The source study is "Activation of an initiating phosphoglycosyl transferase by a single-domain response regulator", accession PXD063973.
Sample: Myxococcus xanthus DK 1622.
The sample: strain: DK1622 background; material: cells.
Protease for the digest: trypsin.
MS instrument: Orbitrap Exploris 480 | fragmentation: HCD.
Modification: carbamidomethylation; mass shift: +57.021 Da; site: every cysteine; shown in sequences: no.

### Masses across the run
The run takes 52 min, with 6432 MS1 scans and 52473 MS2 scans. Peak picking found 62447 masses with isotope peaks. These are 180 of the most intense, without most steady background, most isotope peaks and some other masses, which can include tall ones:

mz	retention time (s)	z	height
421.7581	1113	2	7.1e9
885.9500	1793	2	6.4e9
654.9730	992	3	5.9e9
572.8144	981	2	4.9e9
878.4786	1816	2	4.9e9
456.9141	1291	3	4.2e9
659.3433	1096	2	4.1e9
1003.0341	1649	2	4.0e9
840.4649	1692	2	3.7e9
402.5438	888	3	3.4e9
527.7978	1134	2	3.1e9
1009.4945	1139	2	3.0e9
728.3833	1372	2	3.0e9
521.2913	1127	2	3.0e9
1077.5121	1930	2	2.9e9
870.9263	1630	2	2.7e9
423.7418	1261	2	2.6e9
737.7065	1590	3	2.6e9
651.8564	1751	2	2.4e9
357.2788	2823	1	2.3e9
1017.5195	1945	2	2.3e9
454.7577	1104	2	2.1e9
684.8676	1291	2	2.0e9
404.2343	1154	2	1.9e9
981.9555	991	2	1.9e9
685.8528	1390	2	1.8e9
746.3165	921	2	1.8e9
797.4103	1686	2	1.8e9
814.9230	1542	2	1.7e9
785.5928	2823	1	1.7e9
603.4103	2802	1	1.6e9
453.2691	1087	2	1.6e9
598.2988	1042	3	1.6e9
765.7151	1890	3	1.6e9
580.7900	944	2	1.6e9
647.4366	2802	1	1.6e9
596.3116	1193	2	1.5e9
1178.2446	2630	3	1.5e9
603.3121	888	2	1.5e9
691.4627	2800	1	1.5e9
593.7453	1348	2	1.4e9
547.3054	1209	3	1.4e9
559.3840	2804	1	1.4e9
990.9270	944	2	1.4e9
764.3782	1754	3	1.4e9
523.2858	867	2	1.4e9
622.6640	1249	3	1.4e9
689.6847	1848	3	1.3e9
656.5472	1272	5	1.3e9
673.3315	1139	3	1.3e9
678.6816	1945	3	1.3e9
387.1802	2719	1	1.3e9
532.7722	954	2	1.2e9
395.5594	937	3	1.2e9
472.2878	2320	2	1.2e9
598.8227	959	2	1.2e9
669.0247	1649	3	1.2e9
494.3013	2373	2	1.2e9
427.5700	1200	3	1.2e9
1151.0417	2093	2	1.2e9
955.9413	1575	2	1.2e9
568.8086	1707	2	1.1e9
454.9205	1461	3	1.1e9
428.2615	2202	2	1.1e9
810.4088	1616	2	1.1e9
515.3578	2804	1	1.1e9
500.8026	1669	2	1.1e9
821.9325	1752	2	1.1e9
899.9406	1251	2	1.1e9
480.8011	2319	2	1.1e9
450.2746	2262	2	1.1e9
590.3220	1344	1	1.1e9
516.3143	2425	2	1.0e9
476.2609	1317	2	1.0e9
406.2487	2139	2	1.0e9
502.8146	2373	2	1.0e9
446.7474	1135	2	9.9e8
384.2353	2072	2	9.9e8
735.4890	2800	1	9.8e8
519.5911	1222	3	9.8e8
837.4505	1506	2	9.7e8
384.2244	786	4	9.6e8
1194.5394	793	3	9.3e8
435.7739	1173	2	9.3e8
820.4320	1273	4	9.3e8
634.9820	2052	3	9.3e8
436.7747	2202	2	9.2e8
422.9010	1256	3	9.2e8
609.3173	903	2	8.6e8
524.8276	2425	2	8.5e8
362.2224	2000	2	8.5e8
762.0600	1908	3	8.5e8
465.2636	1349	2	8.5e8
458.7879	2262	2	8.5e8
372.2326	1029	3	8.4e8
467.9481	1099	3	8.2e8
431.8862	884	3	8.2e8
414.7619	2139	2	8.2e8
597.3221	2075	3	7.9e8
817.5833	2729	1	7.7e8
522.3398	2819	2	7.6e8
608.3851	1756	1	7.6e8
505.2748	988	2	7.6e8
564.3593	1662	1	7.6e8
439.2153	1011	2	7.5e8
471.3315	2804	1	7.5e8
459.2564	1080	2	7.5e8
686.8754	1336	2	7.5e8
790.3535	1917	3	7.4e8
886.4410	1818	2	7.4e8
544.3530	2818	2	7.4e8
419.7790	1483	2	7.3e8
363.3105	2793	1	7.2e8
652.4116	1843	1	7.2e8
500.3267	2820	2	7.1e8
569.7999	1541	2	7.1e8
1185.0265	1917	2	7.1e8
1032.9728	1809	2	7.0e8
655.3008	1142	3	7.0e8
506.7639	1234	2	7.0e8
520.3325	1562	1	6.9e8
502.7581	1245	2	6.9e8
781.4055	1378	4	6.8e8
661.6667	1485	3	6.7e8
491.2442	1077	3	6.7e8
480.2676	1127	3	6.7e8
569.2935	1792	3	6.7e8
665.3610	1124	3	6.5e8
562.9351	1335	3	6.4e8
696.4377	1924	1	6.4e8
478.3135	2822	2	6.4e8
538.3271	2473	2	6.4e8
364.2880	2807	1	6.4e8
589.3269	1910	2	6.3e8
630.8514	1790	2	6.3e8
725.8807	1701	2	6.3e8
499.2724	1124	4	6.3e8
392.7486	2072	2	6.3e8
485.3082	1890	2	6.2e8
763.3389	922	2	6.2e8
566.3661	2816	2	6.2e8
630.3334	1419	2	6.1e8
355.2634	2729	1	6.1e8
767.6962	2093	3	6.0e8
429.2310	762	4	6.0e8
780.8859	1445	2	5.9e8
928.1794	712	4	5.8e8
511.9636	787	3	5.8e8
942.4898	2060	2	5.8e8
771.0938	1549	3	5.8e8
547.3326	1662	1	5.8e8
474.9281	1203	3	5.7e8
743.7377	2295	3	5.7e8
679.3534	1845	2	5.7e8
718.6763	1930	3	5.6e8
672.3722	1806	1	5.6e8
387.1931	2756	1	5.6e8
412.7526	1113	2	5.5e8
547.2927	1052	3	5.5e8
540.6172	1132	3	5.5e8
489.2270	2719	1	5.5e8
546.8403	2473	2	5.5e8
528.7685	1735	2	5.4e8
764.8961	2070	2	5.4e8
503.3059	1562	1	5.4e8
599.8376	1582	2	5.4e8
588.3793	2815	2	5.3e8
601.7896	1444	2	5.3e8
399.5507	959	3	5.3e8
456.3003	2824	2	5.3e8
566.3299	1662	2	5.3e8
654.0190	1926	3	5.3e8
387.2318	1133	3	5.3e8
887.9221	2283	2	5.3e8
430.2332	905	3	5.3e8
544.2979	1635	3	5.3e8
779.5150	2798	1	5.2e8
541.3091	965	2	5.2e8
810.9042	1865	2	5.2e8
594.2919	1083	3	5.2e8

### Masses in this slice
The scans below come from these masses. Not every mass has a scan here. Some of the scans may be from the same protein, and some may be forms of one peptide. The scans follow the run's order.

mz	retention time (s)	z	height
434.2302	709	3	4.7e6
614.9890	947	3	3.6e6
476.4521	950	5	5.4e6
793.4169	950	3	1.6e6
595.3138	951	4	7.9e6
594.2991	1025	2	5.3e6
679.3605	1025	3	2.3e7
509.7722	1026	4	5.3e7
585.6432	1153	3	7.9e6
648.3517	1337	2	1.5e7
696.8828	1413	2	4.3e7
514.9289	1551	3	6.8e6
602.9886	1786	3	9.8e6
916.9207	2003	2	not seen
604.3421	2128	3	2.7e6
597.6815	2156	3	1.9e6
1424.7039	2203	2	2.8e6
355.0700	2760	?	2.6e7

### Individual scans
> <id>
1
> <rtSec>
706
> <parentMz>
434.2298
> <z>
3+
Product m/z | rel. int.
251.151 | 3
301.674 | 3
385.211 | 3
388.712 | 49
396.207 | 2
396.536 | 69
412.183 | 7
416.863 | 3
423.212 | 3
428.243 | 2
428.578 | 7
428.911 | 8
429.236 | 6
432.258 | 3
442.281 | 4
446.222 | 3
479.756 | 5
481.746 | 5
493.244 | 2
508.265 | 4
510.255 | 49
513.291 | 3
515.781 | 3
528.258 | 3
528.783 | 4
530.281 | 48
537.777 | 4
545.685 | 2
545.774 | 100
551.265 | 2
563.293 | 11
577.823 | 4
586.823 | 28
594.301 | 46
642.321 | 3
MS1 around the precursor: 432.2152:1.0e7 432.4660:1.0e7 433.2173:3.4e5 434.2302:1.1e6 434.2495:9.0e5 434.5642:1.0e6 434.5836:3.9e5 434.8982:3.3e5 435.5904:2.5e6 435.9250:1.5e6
Possible peptides: {"LPAGADGRPAGYR": "99%"}
Protein: 2Fe-2S iron-sulfur cluster binding domain-containing protein (HNV28_23970, A0A7Y4ILJ2)
Fragment ions: 388.712 y7^2 | 396.536 y12^3 | 412.183 internal PAGAD | 446.222 y8^2 | 481.746 y9^2 | 510.255 y10^2 | 545.774 y11^2 | 563.293 y5 | 594.301 y12^2

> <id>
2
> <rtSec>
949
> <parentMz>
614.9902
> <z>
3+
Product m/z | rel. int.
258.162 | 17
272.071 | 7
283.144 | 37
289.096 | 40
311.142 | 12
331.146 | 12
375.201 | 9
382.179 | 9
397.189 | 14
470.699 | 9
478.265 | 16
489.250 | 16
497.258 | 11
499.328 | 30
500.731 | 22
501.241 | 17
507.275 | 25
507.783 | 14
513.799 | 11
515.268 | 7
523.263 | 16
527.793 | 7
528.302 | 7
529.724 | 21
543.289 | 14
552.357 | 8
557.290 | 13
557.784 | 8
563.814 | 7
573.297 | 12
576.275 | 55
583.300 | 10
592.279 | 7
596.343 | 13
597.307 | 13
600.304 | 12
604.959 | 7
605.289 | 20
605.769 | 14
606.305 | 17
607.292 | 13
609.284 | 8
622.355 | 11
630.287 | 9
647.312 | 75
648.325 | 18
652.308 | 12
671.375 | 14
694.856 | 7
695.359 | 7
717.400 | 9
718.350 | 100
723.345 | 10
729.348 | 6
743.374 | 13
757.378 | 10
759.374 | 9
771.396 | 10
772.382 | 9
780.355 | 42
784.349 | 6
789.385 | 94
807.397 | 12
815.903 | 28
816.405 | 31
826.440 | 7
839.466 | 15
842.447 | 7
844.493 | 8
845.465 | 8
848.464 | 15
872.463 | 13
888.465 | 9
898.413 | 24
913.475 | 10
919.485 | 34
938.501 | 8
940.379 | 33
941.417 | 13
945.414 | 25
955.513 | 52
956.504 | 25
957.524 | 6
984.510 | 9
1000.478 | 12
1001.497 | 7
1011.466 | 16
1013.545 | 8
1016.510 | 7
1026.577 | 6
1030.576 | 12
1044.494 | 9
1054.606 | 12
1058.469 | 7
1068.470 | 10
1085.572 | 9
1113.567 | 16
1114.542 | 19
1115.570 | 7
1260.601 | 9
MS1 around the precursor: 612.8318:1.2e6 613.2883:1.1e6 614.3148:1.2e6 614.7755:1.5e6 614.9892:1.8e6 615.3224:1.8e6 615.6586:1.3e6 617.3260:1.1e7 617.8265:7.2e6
Possible peptides: {"VLIEKEDQVAAASNAER": "99%"}
Protein: Uncharacterized protein (MXAN_1263, Q1DCV3)
Fragment ions: 375.201 y3 | 478.265 b8^2 | 489.250 y4 | 527.793 b9^2 | 576.275 y5 | 630.287 y6-NH3 | 647.312 y6 | 718.350 y7 | 759.374 y14^2 | 789.385 y8 | 807.397 y15-NH3^2 | 815.903 y15^2 | 816.405 y15^2 M+1 | 872.463 y16^2 | 888.465 y9 | 938.501 b8-NH3 | 955.513 b8 | 1016.510 y10 | 1260.601 y12

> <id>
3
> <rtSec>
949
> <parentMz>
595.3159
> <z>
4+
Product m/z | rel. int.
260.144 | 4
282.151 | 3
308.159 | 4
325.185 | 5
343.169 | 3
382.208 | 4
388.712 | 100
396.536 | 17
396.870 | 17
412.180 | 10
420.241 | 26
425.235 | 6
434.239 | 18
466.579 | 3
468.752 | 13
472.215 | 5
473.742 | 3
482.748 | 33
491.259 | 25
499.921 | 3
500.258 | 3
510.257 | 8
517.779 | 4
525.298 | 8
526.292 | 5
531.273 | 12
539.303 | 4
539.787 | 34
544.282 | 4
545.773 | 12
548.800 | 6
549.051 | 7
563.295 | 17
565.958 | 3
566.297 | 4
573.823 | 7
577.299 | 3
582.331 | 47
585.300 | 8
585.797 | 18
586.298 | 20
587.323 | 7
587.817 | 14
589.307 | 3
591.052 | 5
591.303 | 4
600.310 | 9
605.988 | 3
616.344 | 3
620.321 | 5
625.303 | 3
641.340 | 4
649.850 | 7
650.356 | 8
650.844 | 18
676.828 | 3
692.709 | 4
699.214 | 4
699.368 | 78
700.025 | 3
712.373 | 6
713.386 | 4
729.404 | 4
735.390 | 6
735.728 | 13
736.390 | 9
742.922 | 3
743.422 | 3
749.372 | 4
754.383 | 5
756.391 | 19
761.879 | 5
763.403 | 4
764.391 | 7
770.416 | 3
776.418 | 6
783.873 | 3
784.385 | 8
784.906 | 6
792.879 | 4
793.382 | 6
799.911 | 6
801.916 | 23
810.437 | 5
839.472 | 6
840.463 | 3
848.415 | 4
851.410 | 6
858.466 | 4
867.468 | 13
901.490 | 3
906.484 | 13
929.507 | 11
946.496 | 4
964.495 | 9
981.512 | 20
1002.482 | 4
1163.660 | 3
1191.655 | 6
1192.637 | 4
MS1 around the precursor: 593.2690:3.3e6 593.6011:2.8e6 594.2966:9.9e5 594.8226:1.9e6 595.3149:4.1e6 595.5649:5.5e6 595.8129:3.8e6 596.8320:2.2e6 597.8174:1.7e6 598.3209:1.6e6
Relative to scan 1, the neutral mass is about 1077.57 Da heavier. The peaks in common include scan 1's y5, y7^2, y10^2, y11^2 and y12^3.
Possible peptides: {"ADREKPGINPLPAGADGRPAGYR": "99%"}
Protein: 2Fe-2S iron-sulfur cluster binding domain-containing protein (HNV28_23970, A0A7Y4ILJ2)
Fragment ions: 282.151 y5^2 | 325.185 internal INP | 343.169 b3 | 382.208 internal PGIN | 388.712 y7^2 | 396.536 y12^3 | 396.870 y12^3 M+1 | 412.180 internal PAGAD | 425.235 b8-H2O^2 | 434.239 b8^2 | 466.579 y14^3 | 472.215 b4 | 482.748 b9-NH3^2 | 491.259 b9^2 | 510.257 y10^2 | 531.273 b10-NH3^2 | 539.787 b10^2 | 545.773 y11^2 | 548.800 y21^4 | 549.051 y21^4 M+1 | 563.295 y5 | 585.300 y12-H2O^2 | 587.323 b11-H2O^2 | 587.817 b11-NH3^2 | 591.052 precursor-NH3^4 | 591.303 precursor-NH3^4 M+1 | 600.310 b5 | 605.988 b18^3 | 650.844 y13^2 | 699.368 y14^2 | 754.383 b7 | 756.391 y15^2 | 776.418 y7 | 801.916 b16^2 | 839.472 a8 | 867.468 b8 | 964.495 b9-NH3 | 981.512 b9 | 1002.482 y10-NH3 | 1163.660 a11 | 1191.655 b11

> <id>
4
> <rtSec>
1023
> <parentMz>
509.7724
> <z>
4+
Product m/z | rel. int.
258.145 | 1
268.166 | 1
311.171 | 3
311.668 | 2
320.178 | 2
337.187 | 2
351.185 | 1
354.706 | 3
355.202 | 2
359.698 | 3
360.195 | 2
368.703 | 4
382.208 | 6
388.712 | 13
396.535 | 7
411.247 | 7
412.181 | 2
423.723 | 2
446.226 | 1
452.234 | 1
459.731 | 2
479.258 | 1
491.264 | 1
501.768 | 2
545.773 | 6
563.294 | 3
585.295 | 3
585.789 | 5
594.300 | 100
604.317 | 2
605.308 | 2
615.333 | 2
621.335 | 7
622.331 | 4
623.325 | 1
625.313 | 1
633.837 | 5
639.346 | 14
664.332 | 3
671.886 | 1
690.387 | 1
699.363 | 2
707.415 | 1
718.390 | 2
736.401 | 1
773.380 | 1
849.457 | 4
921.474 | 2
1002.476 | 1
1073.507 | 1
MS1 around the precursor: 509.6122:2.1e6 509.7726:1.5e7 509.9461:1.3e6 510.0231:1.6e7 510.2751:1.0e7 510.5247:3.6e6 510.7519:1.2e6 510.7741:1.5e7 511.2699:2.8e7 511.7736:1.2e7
Relative to scan 3, this peptide measures about 342.17 Da lighter. Recurring here: scan 3's y5, y7^2, y11^2, y12^3 and y14^2. Shifted by that mass, divided by the ion's charge: that scan's b9 to 639.346 (b6 here), b9^2 to 320.178 (b6^2 here), b10^2 to 368.703 (b7^2 here).
Possible peptides: {"EKPGINPLPAGADGRPAGYR": "99%"}
Protein: 2Fe-2S iron-sulfur cluster binding domain-containing protein (HNV28_23970, A0A7Y4ILJ2)
Fragment ions: 258.145 b2 | 268.166 internal PGI | 311.171 b6-H2O^2 | 320.178 b6^2 | 337.187 b3-H2O | 355.202 b3 | 359.698 b7-H2O^2 | 368.703 b7^2 | 382.208 internal PGIN | 388.712 y7^2 | 396.535 y12^3 | 412.181 internal PAGAD | 446.226 y8^2 | 479.258 internal PGINP | 545.773 y11^2 | 563.294 y5 | 585.295 y12-H2O^2 | 585.789 y12-NH3^2 | 594.300 y12^2 | 639.346 b6 | 699.363 y14^2 | 718.390 b7-H2O | 736.401 b7 | 1002.476 y10-NH3 | 1073.507 y11-NH3

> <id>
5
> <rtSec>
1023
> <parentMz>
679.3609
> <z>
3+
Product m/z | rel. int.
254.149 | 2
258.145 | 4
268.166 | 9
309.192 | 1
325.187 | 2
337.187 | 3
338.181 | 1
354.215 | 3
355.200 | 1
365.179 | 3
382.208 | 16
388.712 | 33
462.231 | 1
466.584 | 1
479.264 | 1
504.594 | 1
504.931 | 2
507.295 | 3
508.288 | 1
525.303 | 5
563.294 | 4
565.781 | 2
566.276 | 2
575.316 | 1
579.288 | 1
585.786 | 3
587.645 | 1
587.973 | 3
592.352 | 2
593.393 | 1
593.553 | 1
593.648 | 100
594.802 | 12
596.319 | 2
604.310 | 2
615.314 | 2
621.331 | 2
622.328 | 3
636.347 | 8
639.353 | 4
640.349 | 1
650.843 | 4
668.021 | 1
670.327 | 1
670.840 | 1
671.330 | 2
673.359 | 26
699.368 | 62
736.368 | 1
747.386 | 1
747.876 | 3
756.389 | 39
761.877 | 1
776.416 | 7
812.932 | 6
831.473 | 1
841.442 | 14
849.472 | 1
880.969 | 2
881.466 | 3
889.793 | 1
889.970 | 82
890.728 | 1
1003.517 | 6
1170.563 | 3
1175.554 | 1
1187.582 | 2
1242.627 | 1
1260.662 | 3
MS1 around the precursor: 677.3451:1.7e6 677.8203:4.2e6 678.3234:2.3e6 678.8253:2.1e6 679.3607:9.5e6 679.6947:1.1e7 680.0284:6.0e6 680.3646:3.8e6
Same neutral mass as scan 4, in a different charge state and at about the same time. Shared peaks include that scan's b2, b3, y5, y7^2 and y14^2.
Possible peptides: {"EKPGINPLPAGADGRPAGYR": "99%"}
Protein: 2Fe-2S iron-sulfur cluster binding domain-containing protein (HNV28_23970, A0A7Y4ILJ2)
Fragment ions: 254.149 b5-H2O^2 | 258.145 b2 | 268.166 internal PGI | 325.187 internal INP | 337.187 b3-H2O | 338.181 y2 | 355.200 b3 | 382.208 internal PGIN | 388.712 y7^2 | 479.264 internal PGINP | 507.295 b5-H2O | 525.303 b5 | 563.294 y5 | 585.786 y12-NH3^2 | 593.648 y18^3 | 621.331 b6-H2O | 636.347 y19^3 | 650.843 y13^2 | 673.359 precursor-H2O^3 | 699.368 y14^2 | 747.386 y15-H2O^2 | 747.876 y15-NH3^2 | 756.389 y15^2 | 776.416 y7 | 812.932 y16^2 | 831.473 b8-H2O | 841.442 y17^2 | 880.969 y18-H2O^2 | 881.466 y18-H2O^2 M+1 | 889.970 y18^2 | 1170.563 y12-NH3 | 1187.582 y12 | 1260.662 b13

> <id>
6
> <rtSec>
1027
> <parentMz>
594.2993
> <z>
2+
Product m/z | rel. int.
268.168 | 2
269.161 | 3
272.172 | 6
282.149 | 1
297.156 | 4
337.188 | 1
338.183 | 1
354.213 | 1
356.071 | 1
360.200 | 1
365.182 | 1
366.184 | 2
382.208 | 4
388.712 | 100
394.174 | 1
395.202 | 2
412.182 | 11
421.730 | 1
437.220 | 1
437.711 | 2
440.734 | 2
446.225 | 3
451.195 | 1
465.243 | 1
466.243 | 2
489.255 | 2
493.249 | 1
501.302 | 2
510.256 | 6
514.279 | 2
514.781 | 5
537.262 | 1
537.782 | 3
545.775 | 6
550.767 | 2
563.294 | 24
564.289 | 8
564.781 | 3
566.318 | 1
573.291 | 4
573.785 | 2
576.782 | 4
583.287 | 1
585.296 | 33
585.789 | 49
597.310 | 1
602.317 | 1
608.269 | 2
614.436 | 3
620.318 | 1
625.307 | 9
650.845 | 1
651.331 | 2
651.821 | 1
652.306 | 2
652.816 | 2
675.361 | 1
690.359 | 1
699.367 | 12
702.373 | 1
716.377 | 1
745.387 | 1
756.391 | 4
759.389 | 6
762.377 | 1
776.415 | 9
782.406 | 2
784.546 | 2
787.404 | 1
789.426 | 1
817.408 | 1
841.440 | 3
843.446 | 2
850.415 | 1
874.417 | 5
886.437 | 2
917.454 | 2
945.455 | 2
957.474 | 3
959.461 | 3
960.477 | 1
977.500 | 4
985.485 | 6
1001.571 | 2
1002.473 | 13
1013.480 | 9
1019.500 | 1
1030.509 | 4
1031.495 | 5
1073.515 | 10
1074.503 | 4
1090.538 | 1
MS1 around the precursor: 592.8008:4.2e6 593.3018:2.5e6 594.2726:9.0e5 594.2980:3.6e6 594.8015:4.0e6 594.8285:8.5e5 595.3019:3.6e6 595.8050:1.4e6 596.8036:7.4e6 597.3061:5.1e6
Compared with scan 1, this peptide measures about 113.08 Da lighter. Shared peaks include that scan's y5, y7^2, y8^2, y10^2 and y11^2.
Possible peptides: {"PAGADGRPAGYR": "99%"}
Protein: 2Fe-2S iron-sulfur cluster binding domain-containing protein (HNV28_23970, A0A7Y4ILJ2)
Fragment ions: 269.161 a4 | 297.156 b4 | 338.183 y2 | 360.200 y6^2 | 388.712 y7^2 | 394.174 b5-H2O | 395.202 y3 | 412.182 b5 | 437.220 y8-H2O^2 | 437.711 y8-NH3^2 | 446.225 y8^2 | 451.195 b6-H2O | 466.243 y4 | 510.256 y10^2 | 537.262 y11-NH3^2 | 545.775 y11^2 | 563.294 y5 | 585.296 precursor-H2O^2 | 585.789 precursor-NH3^2 | 597.310 a7 | 625.307 b7 | 702.373 y6-NH3 | 759.389 y7-NH3 | 776.415 y7 | 850.415 b10 | 874.417 y8-NH3 | 945.455 y9-NH3 | 985.485 a11 | 1002.473 y10-NH3 | 1013.480 b11 | 1019.500 y10 | 1073.515 y11-NH3 | 1090.538 y11

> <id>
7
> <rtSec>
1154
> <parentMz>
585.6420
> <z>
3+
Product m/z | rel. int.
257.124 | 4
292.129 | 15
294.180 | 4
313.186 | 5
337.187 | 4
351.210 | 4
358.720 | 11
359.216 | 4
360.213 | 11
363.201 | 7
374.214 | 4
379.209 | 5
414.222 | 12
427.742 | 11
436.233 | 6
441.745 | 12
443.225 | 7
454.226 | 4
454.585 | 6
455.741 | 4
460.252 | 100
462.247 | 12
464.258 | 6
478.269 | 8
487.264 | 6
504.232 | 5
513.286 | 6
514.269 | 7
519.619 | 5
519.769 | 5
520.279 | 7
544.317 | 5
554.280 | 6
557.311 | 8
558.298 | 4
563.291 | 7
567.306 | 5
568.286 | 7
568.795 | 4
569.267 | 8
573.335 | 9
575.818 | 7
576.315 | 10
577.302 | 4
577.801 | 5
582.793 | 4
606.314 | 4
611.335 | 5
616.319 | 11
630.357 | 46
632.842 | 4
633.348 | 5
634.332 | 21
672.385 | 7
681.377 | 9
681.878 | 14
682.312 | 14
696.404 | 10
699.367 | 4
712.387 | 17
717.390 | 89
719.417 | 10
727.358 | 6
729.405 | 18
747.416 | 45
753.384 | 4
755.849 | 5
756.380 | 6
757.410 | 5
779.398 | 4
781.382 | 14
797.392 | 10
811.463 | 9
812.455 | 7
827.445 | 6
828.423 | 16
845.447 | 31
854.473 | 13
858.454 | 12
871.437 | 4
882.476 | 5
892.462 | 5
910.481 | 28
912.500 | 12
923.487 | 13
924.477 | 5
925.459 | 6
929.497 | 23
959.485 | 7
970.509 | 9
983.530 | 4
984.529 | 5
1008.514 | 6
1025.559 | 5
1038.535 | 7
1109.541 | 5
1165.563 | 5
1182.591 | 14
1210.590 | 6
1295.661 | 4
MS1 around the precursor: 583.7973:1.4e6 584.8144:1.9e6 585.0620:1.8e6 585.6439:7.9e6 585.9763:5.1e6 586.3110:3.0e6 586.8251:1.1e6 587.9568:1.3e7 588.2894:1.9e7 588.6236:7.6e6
Possible peptides: {"IAGHGPTLYQSGLPSTR": "99%"}
Protein: RibD domain protein (MXAN_1766, Q1DBF7)
Fragment ions: 292.129 internal YQ | 363.201 y3 | 374.214 b8^2 | 379.209 b4 | 414.222 y8-H2O^2 | 436.233 b5 | 443.225 y4-NH3 | 455.741 b9^2 | 460.252 y4 | 519.769 b10^2 | 554.280 b11-H2O^2 | 563.291 b11^2 | 573.335 y5 | 582.793 b12-H2O^2 | 616.319 b7-H2O | 630.357 y6 | 634.332 b7 | 717.390 y7 | 719.417 a8 | 729.405 b8-H2O | 747.416 b8 | 827.445 y8-H2O | 828.423 y8-NH3 | 845.447 y8 | 892.462 b9-H2O | 910.481 b9 | 1008.514 y9 | 1038.535 b10 | 1165.563 b12-NH3 | 1182.591 b12 | 1295.661 b13

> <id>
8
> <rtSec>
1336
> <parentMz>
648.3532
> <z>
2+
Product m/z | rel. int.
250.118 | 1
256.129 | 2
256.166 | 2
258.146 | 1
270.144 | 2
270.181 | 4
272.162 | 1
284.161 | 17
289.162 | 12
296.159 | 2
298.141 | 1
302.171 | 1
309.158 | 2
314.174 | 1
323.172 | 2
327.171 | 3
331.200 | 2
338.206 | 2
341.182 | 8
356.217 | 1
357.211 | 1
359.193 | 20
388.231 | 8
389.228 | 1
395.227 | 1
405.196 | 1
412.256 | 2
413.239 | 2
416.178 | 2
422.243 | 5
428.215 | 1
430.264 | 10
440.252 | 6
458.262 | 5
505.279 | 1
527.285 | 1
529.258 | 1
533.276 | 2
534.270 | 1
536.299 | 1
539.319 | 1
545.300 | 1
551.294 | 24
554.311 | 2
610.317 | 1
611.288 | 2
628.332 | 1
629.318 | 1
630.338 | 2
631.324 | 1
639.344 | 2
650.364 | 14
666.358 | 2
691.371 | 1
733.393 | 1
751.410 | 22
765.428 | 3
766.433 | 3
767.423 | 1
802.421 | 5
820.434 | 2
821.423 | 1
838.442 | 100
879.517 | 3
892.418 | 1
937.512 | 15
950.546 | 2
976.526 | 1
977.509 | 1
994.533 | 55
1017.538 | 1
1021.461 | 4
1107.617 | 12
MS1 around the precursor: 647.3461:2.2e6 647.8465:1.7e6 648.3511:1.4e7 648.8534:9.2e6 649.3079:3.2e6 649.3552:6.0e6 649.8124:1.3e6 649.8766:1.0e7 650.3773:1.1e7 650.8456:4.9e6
Possible peptides: {"STLGVSTVYVGGR": "99%"}
Protein: 2Fe-2S iron-sulfur cluster binding domain-containing protein (HNV28_23970, A0A7Y4ILJ2)
Fragment ions: 270.181 internal LGV | 272.162 internal TLG | 284.161 b3-H2O | 289.162 y3 | 302.171 b3 | 331.200 a4 | 341.182 b4-H2O | 357.211 internal LGVS | 359.193 b4 | 388.231 y4 | 430.264 a5 | 440.252 b5-H2O | 458.262 b5 | 527.285 b6-H2O | 534.270 y5-NH3 | 551.294 y5 | 554.311 y11^2 | 628.332 b7-H2O | 639.344 precursor-H2O^2 | 650.364 y6 | 733.393 y7-H2O | 751.410 y7 | 820.434 y8-H2O | 821.423 y8-NH3 | 838.442 y8 | 937.512 y9 | 976.526 y10-H2O | 977.509 y10-NH3 | 994.533 y10 | 1107.617 y11

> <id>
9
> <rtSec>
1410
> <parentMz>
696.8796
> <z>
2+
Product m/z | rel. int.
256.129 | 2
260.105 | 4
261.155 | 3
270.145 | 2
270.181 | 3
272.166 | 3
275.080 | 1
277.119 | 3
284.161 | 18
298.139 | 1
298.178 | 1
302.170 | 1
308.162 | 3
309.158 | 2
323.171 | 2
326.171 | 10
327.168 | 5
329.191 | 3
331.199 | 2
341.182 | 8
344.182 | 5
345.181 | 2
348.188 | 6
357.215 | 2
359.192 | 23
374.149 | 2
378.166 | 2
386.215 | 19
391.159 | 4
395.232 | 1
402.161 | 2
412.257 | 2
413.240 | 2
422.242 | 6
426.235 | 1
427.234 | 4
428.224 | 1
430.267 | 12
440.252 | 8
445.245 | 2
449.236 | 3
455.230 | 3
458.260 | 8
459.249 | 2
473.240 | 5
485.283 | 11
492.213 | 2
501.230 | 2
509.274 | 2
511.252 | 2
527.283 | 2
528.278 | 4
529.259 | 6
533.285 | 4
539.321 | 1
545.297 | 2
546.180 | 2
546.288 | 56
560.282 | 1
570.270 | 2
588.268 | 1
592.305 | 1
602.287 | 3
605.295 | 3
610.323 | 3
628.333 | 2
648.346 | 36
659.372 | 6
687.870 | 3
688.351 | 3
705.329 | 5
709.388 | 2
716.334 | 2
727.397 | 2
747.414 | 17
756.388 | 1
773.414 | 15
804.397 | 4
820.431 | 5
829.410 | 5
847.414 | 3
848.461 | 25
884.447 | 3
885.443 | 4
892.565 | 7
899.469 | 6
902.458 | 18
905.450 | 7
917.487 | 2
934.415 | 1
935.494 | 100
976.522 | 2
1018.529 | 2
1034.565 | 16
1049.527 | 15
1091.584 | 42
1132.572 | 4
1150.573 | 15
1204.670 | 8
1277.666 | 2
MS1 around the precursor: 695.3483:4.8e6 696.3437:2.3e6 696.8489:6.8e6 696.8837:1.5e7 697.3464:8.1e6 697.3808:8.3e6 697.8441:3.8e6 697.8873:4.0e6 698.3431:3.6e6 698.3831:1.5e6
Relative to scan 8, this peptide measures about 97.05 Da heavier. Shared peaks include that scan's b3, b4 and b5. Shifted by that mass: scan 8's y3 to 386.215 (y4 here), y4 to 485.283 (y5 here), y5 to 648.346 (y6 here), y6 to 747.414 (y7 here), y7 to 848.461 (y8 here).
Possible peptides: {"STLGVSTVYVGGRP": "99%"}
Protein: 2Fe-2S iron-sulfur cluster binding domain-containing protein (HNV28_23970, A0A7Y4ILJ2)
Fragment ions: 270.181 internal LGV | 284.161 b3-H2O | 302.170 b3 | 329.191 y3 | 331.199 a4 | 341.182 b4-H2O | 357.215 internal LGVS | 359.192 b4 | 386.215 y4 | 430.267 a5 | 440.252 b5-H2O | 458.260 b5 | 459.249 y9-H2O^2 | 485.283 y5 | 509.274 y10-NH3^2 | 527.283 b6-H2O | 545.297 b6 | 628.333 b7-H2O | 648.346 y6 | 687.870 precursor-H2O^2 | 727.397 b8-H2O | 747.414 y7 | 848.461 y8 | 917.487 y9-H2O | 935.494 y9 | 1034.565 y10 | 1091.584 y11 | 1204.670 y12

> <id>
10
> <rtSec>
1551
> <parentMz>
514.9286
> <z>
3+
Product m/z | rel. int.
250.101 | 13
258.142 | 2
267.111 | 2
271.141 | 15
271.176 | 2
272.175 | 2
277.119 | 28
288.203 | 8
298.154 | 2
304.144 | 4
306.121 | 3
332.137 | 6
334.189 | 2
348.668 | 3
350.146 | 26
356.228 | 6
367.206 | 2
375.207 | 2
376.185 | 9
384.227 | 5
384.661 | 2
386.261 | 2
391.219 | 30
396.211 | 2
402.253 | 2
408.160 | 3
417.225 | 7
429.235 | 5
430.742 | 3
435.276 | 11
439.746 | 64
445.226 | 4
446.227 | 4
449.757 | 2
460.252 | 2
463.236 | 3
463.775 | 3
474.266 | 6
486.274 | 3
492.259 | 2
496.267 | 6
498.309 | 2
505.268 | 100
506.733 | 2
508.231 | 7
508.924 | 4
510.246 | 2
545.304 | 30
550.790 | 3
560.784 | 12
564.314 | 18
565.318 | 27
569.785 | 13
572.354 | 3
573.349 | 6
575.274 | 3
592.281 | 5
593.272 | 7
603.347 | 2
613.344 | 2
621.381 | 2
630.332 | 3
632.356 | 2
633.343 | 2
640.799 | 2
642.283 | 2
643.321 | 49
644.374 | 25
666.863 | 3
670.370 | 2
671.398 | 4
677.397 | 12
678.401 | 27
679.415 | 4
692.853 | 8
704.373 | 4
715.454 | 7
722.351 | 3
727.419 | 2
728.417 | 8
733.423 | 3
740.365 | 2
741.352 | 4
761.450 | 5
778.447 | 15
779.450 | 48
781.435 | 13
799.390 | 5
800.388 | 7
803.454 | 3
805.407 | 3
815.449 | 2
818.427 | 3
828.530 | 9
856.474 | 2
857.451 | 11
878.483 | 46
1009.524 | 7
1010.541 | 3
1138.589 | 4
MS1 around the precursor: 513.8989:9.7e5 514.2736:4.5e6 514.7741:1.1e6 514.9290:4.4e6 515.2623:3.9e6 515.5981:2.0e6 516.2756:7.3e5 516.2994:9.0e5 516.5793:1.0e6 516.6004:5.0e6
Possible peptides: {"GTVFEMPHVAVEAR": "99%"}
Protein: O-methyltransferase (MXAN_3569, Q1D6G4)
Fragment ions: 258.142 b3 | 277.119 internal FE | 334.189 internal PHV | 376.185 internal VFE | 391.219 y7^2 | 408.160 internal FEM | 430.742 y8-H2O^2 | 439.746 y8^2 | 474.266 y4 | 496.267 y9-H2O^2 | 505.268 y9^2 | 508.924 precursor-H2O^3 | 545.304 y5 | 560.784 y10-H2O^2 | 569.785 y10^2 | 643.321 y11^2 | 644.374 y6 | 692.853 y12^2 | 781.435 y7 | 878.483 y8 | 1009.524 y9

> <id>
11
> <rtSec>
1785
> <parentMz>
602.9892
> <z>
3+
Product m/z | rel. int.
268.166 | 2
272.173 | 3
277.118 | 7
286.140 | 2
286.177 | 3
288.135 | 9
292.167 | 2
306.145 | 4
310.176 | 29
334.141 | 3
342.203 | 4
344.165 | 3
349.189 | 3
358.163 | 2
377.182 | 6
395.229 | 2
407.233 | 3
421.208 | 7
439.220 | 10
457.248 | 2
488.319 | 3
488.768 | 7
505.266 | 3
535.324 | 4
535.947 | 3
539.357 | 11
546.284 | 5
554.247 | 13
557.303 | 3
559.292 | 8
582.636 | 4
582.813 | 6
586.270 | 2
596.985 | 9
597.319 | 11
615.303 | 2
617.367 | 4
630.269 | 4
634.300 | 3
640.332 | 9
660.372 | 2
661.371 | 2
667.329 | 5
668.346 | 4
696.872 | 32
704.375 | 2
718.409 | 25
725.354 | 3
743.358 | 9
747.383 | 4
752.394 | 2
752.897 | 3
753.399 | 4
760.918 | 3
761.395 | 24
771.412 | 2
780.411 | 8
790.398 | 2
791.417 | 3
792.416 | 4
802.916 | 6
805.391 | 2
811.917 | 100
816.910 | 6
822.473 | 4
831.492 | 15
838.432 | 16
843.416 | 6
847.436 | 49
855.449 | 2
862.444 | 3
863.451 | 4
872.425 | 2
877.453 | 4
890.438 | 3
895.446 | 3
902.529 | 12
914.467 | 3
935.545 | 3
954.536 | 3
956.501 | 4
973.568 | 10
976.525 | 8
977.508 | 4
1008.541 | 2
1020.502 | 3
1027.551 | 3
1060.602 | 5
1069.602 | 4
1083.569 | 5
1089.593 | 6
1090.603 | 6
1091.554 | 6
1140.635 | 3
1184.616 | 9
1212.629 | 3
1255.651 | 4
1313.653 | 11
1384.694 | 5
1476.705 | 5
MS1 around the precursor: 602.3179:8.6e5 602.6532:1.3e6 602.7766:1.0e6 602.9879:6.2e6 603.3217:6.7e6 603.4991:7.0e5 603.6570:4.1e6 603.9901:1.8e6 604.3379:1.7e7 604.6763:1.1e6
Possible peptides: {"LATELDRLDLIDEYK": "99%"}
Protein: RibD domain protein (MXAN_1766, Q1DBF7)
Fragment ions: 268.166 b3-H2O | 286.177 b3 | 292.167 y2-H2O | 310.176 y2 | 342.203 internal LDL | 358.163 internal ELD | 421.208 y3-H2O | 439.220 y3 | 505.266 b9-H2O^2 | 554.247 y4 | 582.813 y9^2 | 596.985 precursor-H2O^3 | 597.319 precursor-NH3^3 | 640.332 y10^2 | 667.329 y5 | 696.872 y11^2 | 752.394 y12-H2O^2 | 752.897 y12-H2O^2 M+1 | 753.399 y12-H2O^2 M+2 | 761.395 y12^2 | 780.411 y6 | 802.916 y13-H2O^2 | 811.917 y13^2 | 838.432 y14-H2O^2 | 847.436 y14^2 | 895.446 y7 | 1027.551 b9 | 1140.635 b10

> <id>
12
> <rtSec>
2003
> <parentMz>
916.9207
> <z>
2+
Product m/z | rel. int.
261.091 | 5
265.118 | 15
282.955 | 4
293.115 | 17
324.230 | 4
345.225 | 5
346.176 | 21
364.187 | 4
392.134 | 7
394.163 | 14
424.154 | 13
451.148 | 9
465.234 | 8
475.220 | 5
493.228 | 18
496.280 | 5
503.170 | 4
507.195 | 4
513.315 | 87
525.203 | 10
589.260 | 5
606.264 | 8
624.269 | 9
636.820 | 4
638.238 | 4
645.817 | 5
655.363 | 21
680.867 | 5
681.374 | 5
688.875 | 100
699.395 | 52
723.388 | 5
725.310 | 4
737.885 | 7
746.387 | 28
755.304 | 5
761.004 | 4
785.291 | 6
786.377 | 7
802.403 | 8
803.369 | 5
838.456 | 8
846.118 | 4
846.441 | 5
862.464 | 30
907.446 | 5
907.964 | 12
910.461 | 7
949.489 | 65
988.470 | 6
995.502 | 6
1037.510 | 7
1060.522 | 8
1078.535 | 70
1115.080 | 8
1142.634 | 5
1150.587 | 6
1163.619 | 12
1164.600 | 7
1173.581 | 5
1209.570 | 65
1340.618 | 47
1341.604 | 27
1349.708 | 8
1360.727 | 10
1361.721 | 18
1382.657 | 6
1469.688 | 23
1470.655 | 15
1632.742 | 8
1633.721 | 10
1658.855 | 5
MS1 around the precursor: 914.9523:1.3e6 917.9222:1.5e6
Possible peptides: {"VTYEMMESYWPAVAR": "99%"}
Protein: RibD domain protein (MXAN_1766, Q1DBF7)
Fragment ions: 261.091 internal EM | 265.118 internal TY | 293.115 internal YE | 345.225 y3 | 346.176 b3-H2O | 364.187 b3 | 392.134 internal EMM | 394.163 internal TYE | 424.154 internal YEM | 465.234 a4 | 475.220 b4-H2O | 493.228 b4 | 496.280 y5-NH3 | 513.315 y5 | 525.203 internal TYEM | 606.264 b5-H2O | 624.269 b5 | 699.395 y6 | 755.304 b6 | 862.464 y7 | 949.489 y8 | 1060.522 y9-H2O | 1078.535 y9 | 1209.570 y10 | 1340.618 y11 | 1632.742 y13

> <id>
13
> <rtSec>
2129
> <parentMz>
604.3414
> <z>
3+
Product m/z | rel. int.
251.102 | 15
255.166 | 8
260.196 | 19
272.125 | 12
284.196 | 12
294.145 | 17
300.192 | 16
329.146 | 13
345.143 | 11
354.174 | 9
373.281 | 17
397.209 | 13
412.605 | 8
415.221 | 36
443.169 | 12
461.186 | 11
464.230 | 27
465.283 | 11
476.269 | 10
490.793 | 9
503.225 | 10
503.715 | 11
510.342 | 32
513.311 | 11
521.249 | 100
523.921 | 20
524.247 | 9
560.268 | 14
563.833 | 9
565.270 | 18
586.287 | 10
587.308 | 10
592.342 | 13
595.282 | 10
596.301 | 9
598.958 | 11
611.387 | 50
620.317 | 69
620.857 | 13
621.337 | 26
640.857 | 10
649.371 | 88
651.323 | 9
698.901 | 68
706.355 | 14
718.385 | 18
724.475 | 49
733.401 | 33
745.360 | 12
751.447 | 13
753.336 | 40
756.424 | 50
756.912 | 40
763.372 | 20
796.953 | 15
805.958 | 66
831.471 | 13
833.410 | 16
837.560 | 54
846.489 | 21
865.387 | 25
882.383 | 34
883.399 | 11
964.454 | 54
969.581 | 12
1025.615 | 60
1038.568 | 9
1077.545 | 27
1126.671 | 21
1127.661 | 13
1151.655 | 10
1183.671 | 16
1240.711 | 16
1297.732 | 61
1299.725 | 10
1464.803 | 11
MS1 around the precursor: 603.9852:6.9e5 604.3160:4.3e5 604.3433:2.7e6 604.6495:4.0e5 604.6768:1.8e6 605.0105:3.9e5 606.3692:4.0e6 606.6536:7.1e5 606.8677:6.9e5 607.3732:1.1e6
Possible peptides: {"SIVDVGGGTGMLLTHILK": "99%"}
Protein: O-methyltransferase (MXAN_3569, Q1D6G4)
Fragment ions: 260.196 y2 | 272.125 internal DVG | 300.192 b3 | 329.146 internal DVGG | 373.281 y3 | 397.209 b4-H2O | 415.221 b4 | 465.283 internal LLTH | 510.342 y4 | 513.311 y9^2 | 563.833 y10^2 | 592.342 y11^2 | 611.387 y5 | 620.857 y12^2 | 640.857 y13-NH3^2 | 649.371 y13^2 | 698.901 y14^2 | 724.475 y6 | 756.424 y15^2 | 796.953 y16-H2O^2 | 805.958 y16^2 | 837.560 y7 | 1025.615 y9 | 1126.671 y10 | 1183.671 y11 | 1240.711 y12 | 1297.732 y13

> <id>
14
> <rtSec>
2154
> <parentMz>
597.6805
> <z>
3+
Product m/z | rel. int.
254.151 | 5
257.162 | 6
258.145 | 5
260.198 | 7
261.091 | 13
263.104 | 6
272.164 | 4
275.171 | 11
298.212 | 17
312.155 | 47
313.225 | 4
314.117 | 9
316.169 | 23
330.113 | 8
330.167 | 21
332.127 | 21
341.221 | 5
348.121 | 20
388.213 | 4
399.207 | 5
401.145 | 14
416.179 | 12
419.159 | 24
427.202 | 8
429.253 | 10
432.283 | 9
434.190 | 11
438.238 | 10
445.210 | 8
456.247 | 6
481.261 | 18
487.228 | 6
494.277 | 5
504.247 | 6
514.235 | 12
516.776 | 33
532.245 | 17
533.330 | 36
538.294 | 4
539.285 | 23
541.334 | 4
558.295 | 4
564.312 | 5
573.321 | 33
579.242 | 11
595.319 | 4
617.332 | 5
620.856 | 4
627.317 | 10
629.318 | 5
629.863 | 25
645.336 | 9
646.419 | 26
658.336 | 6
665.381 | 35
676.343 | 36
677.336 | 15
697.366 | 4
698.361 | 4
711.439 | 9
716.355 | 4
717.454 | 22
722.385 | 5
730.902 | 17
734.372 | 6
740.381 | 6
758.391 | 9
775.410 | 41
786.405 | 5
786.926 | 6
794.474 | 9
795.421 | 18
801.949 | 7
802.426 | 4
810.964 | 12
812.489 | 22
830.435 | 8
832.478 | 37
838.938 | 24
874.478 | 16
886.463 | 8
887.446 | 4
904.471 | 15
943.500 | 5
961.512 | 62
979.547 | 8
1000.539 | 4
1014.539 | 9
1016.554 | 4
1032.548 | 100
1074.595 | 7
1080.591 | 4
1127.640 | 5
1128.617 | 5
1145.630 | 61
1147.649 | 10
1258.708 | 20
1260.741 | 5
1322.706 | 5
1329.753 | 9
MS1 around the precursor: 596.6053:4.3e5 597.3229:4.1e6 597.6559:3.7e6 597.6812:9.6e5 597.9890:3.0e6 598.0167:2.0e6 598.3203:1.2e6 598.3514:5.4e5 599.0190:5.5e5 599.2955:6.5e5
Possible peptides: {"GLGLKLETFDALTTALK": "99%"}
Protein: 2Fe-2S iron-sulfur cluster binding domain-containing protein (HNV28_23970, A0A7Y4ILJ2)
Fragment ions: 260.198 y2 | 313.225 y3-H2O | 341.221 b4 | 432.283 y4 | 533.330 y5 | 564.312 b11-H2O^2 | 573.321 b11^2 | 620.856 b12-H2O^2 | 629.863 b12^2 | 646.419 y6 | 711.439 b7 | 717.454 y7 | 722.385 b14-NH3^2 | 730.902 b14^2 | 794.474 b8-H2O | 801.949 y15-H2O^2 | 810.964 y15^2 | 812.489 b8 | 832.478 y8 | 979.547 y9 | 1074.595 b10 | 1080.591 y10 | 1145.630 b11 | 1258.708 b12 | 1322.706 y12
Looks chimeric with: LSEMALLASVVHTYQK, charge 3, m/z 597.32; its peaks: 275.171 y2 | 330.167 b3 | 438.238 y3 | 532.245 b5 | 539.285 y4 | 676.343 y5 | 775.410 y6 | 874.478 y7 | 961.512 y8 | 1032.548 y9 | 1329.753 y12

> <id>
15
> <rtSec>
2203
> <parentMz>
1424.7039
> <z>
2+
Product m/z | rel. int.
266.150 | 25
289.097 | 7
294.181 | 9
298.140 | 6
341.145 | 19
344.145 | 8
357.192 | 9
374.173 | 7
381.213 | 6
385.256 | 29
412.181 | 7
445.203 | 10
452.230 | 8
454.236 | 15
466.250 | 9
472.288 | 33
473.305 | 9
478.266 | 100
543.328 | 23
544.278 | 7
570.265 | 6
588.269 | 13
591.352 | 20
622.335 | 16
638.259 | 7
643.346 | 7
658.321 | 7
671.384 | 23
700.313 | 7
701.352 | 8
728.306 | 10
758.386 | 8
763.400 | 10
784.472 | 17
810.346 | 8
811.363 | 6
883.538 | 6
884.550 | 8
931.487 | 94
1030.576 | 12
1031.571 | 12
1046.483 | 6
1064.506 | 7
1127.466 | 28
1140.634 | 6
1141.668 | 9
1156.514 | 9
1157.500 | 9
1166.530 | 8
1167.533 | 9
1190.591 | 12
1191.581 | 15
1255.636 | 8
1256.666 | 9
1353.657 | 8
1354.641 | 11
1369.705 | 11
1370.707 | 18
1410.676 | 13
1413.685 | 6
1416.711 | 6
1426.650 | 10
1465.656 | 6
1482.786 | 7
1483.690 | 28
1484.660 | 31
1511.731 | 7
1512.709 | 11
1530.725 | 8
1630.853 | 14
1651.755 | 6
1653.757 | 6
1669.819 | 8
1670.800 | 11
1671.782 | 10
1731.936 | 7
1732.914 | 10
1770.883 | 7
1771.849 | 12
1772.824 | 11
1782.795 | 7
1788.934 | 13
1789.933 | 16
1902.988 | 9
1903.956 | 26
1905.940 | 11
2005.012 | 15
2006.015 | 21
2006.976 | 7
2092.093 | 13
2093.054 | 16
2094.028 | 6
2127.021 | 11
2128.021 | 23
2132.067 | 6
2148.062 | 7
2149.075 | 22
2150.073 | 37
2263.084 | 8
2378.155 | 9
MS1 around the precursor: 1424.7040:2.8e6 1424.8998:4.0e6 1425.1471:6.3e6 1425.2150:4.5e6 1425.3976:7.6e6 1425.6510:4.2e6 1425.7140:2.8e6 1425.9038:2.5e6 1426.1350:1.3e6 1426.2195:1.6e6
Possible peptides: none found
Seems to contain ions of: MLVEDLGSTNGTFLNDQEVLQASPLR, charge 2, m/z 1424.21; its peaks: 385.256 y3 | 472.288 y4 | 543.328 y5 | 588.269 b5 | 671.384 y6 | 701.352 b6 | 784.472 y7 | 883.538 y8 | 1140.634 y10 | 1369.705 y12 | 1482.786 y13

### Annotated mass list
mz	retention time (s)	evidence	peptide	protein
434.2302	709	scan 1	LPAGADGRPAGYR	2Fe-2S iron-sulfur cluster binding domain-containing protein (A0A7Y4ILJ2)
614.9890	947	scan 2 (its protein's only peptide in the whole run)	VLIEKEDQVAAASNAER	Uncharacterized protein (Q1DCV3) (rests on one peptide)
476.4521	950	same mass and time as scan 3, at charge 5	ADREKPGINPLPAGADGRPAGYR	2Fe-2S iron-sulfur cluster binding domain-containing protein (A0A7Y4ILJ2)
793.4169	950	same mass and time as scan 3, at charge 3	ADREKPGINPLPAGADGRPAGYR	2Fe-2S iron-sulfur cluster binding domain-containing protein (A0A7Y4ILJ2)
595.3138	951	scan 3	ADREKPGINPLPAGADGRPAGYR	2Fe-2S iron-sulfur cluster binding domain-containing protein (A0A7Y4ILJ2)
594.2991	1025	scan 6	PAGADGRPAGYR	2Fe-2S iron-sulfur cluster binding domain-containing protein (A0A7Y4ILJ2)
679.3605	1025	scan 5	EKPGINPLPAGADGRPAGYR	2Fe-2S iron-sulfur cluster binding domain-containing protein (A0A7Y4ILJ2)
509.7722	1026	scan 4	EKPGINPLPAGADGRPAGYR	2Fe-2S iron-sulfur cluster binding domain-containing protein (A0A7Y4ILJ2)
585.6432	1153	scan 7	IAGHGPTLYQSGLPSTR	RibD domain protein (Q1DBF7)
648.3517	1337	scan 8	STLGVSTVYVGGR	2Fe-2S iron-sulfur cluster binding domain-containing protein (A0A7Y4ILJ2)
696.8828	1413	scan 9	STLGVSTVYVGGRP	2Fe-2S iron-sulfur cluster binding domain-containing protein (A0A7Y4ILJ2)
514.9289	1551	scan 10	GTVFEMPHVAVEAR	O-methyltransferase (Q1D6G4)
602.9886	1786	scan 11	LATELDRLDLIDEYK	RibD domain protein (Q1DBF7)
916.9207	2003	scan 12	VTYEMMESYWPAVAR	RibD domain protein (Q1DBF7)
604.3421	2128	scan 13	SIVDVGGGTGMLLTHILK	O-methyltransferase (Q1D6G4)
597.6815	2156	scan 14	GLGLKLETFDALTTALK	2Fe-2S iron-sulfur cluster binding domain-containing protein (A0A7Y4ILJ2)
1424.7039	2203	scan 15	unassigned	-
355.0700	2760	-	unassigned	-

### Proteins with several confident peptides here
- Scans 1, 3, 4, 5, 6, 8, 9 and 14: 7 peptides of 2Fe-2S iron-sulfur cluster binding domain-containing protein (HNV28_23970, A0A7Y4ILJ2). These scans cover residues 410-423, 449-465 and 594-616 of its 626 residues.
- Scans 7, 11 and 12: 3 peptides of RibD domain protein (MXAN_1766, Q1DBF7). These scans cover residues 46-60, 125-139 and 146-162 of its 185 residues.
- Scans 10 and 13: 2 peptides of O-methyltransferase (MXAN_3569, Q1D6G4). These scans cover residues 161-178 and 185-198 of its 326 residues.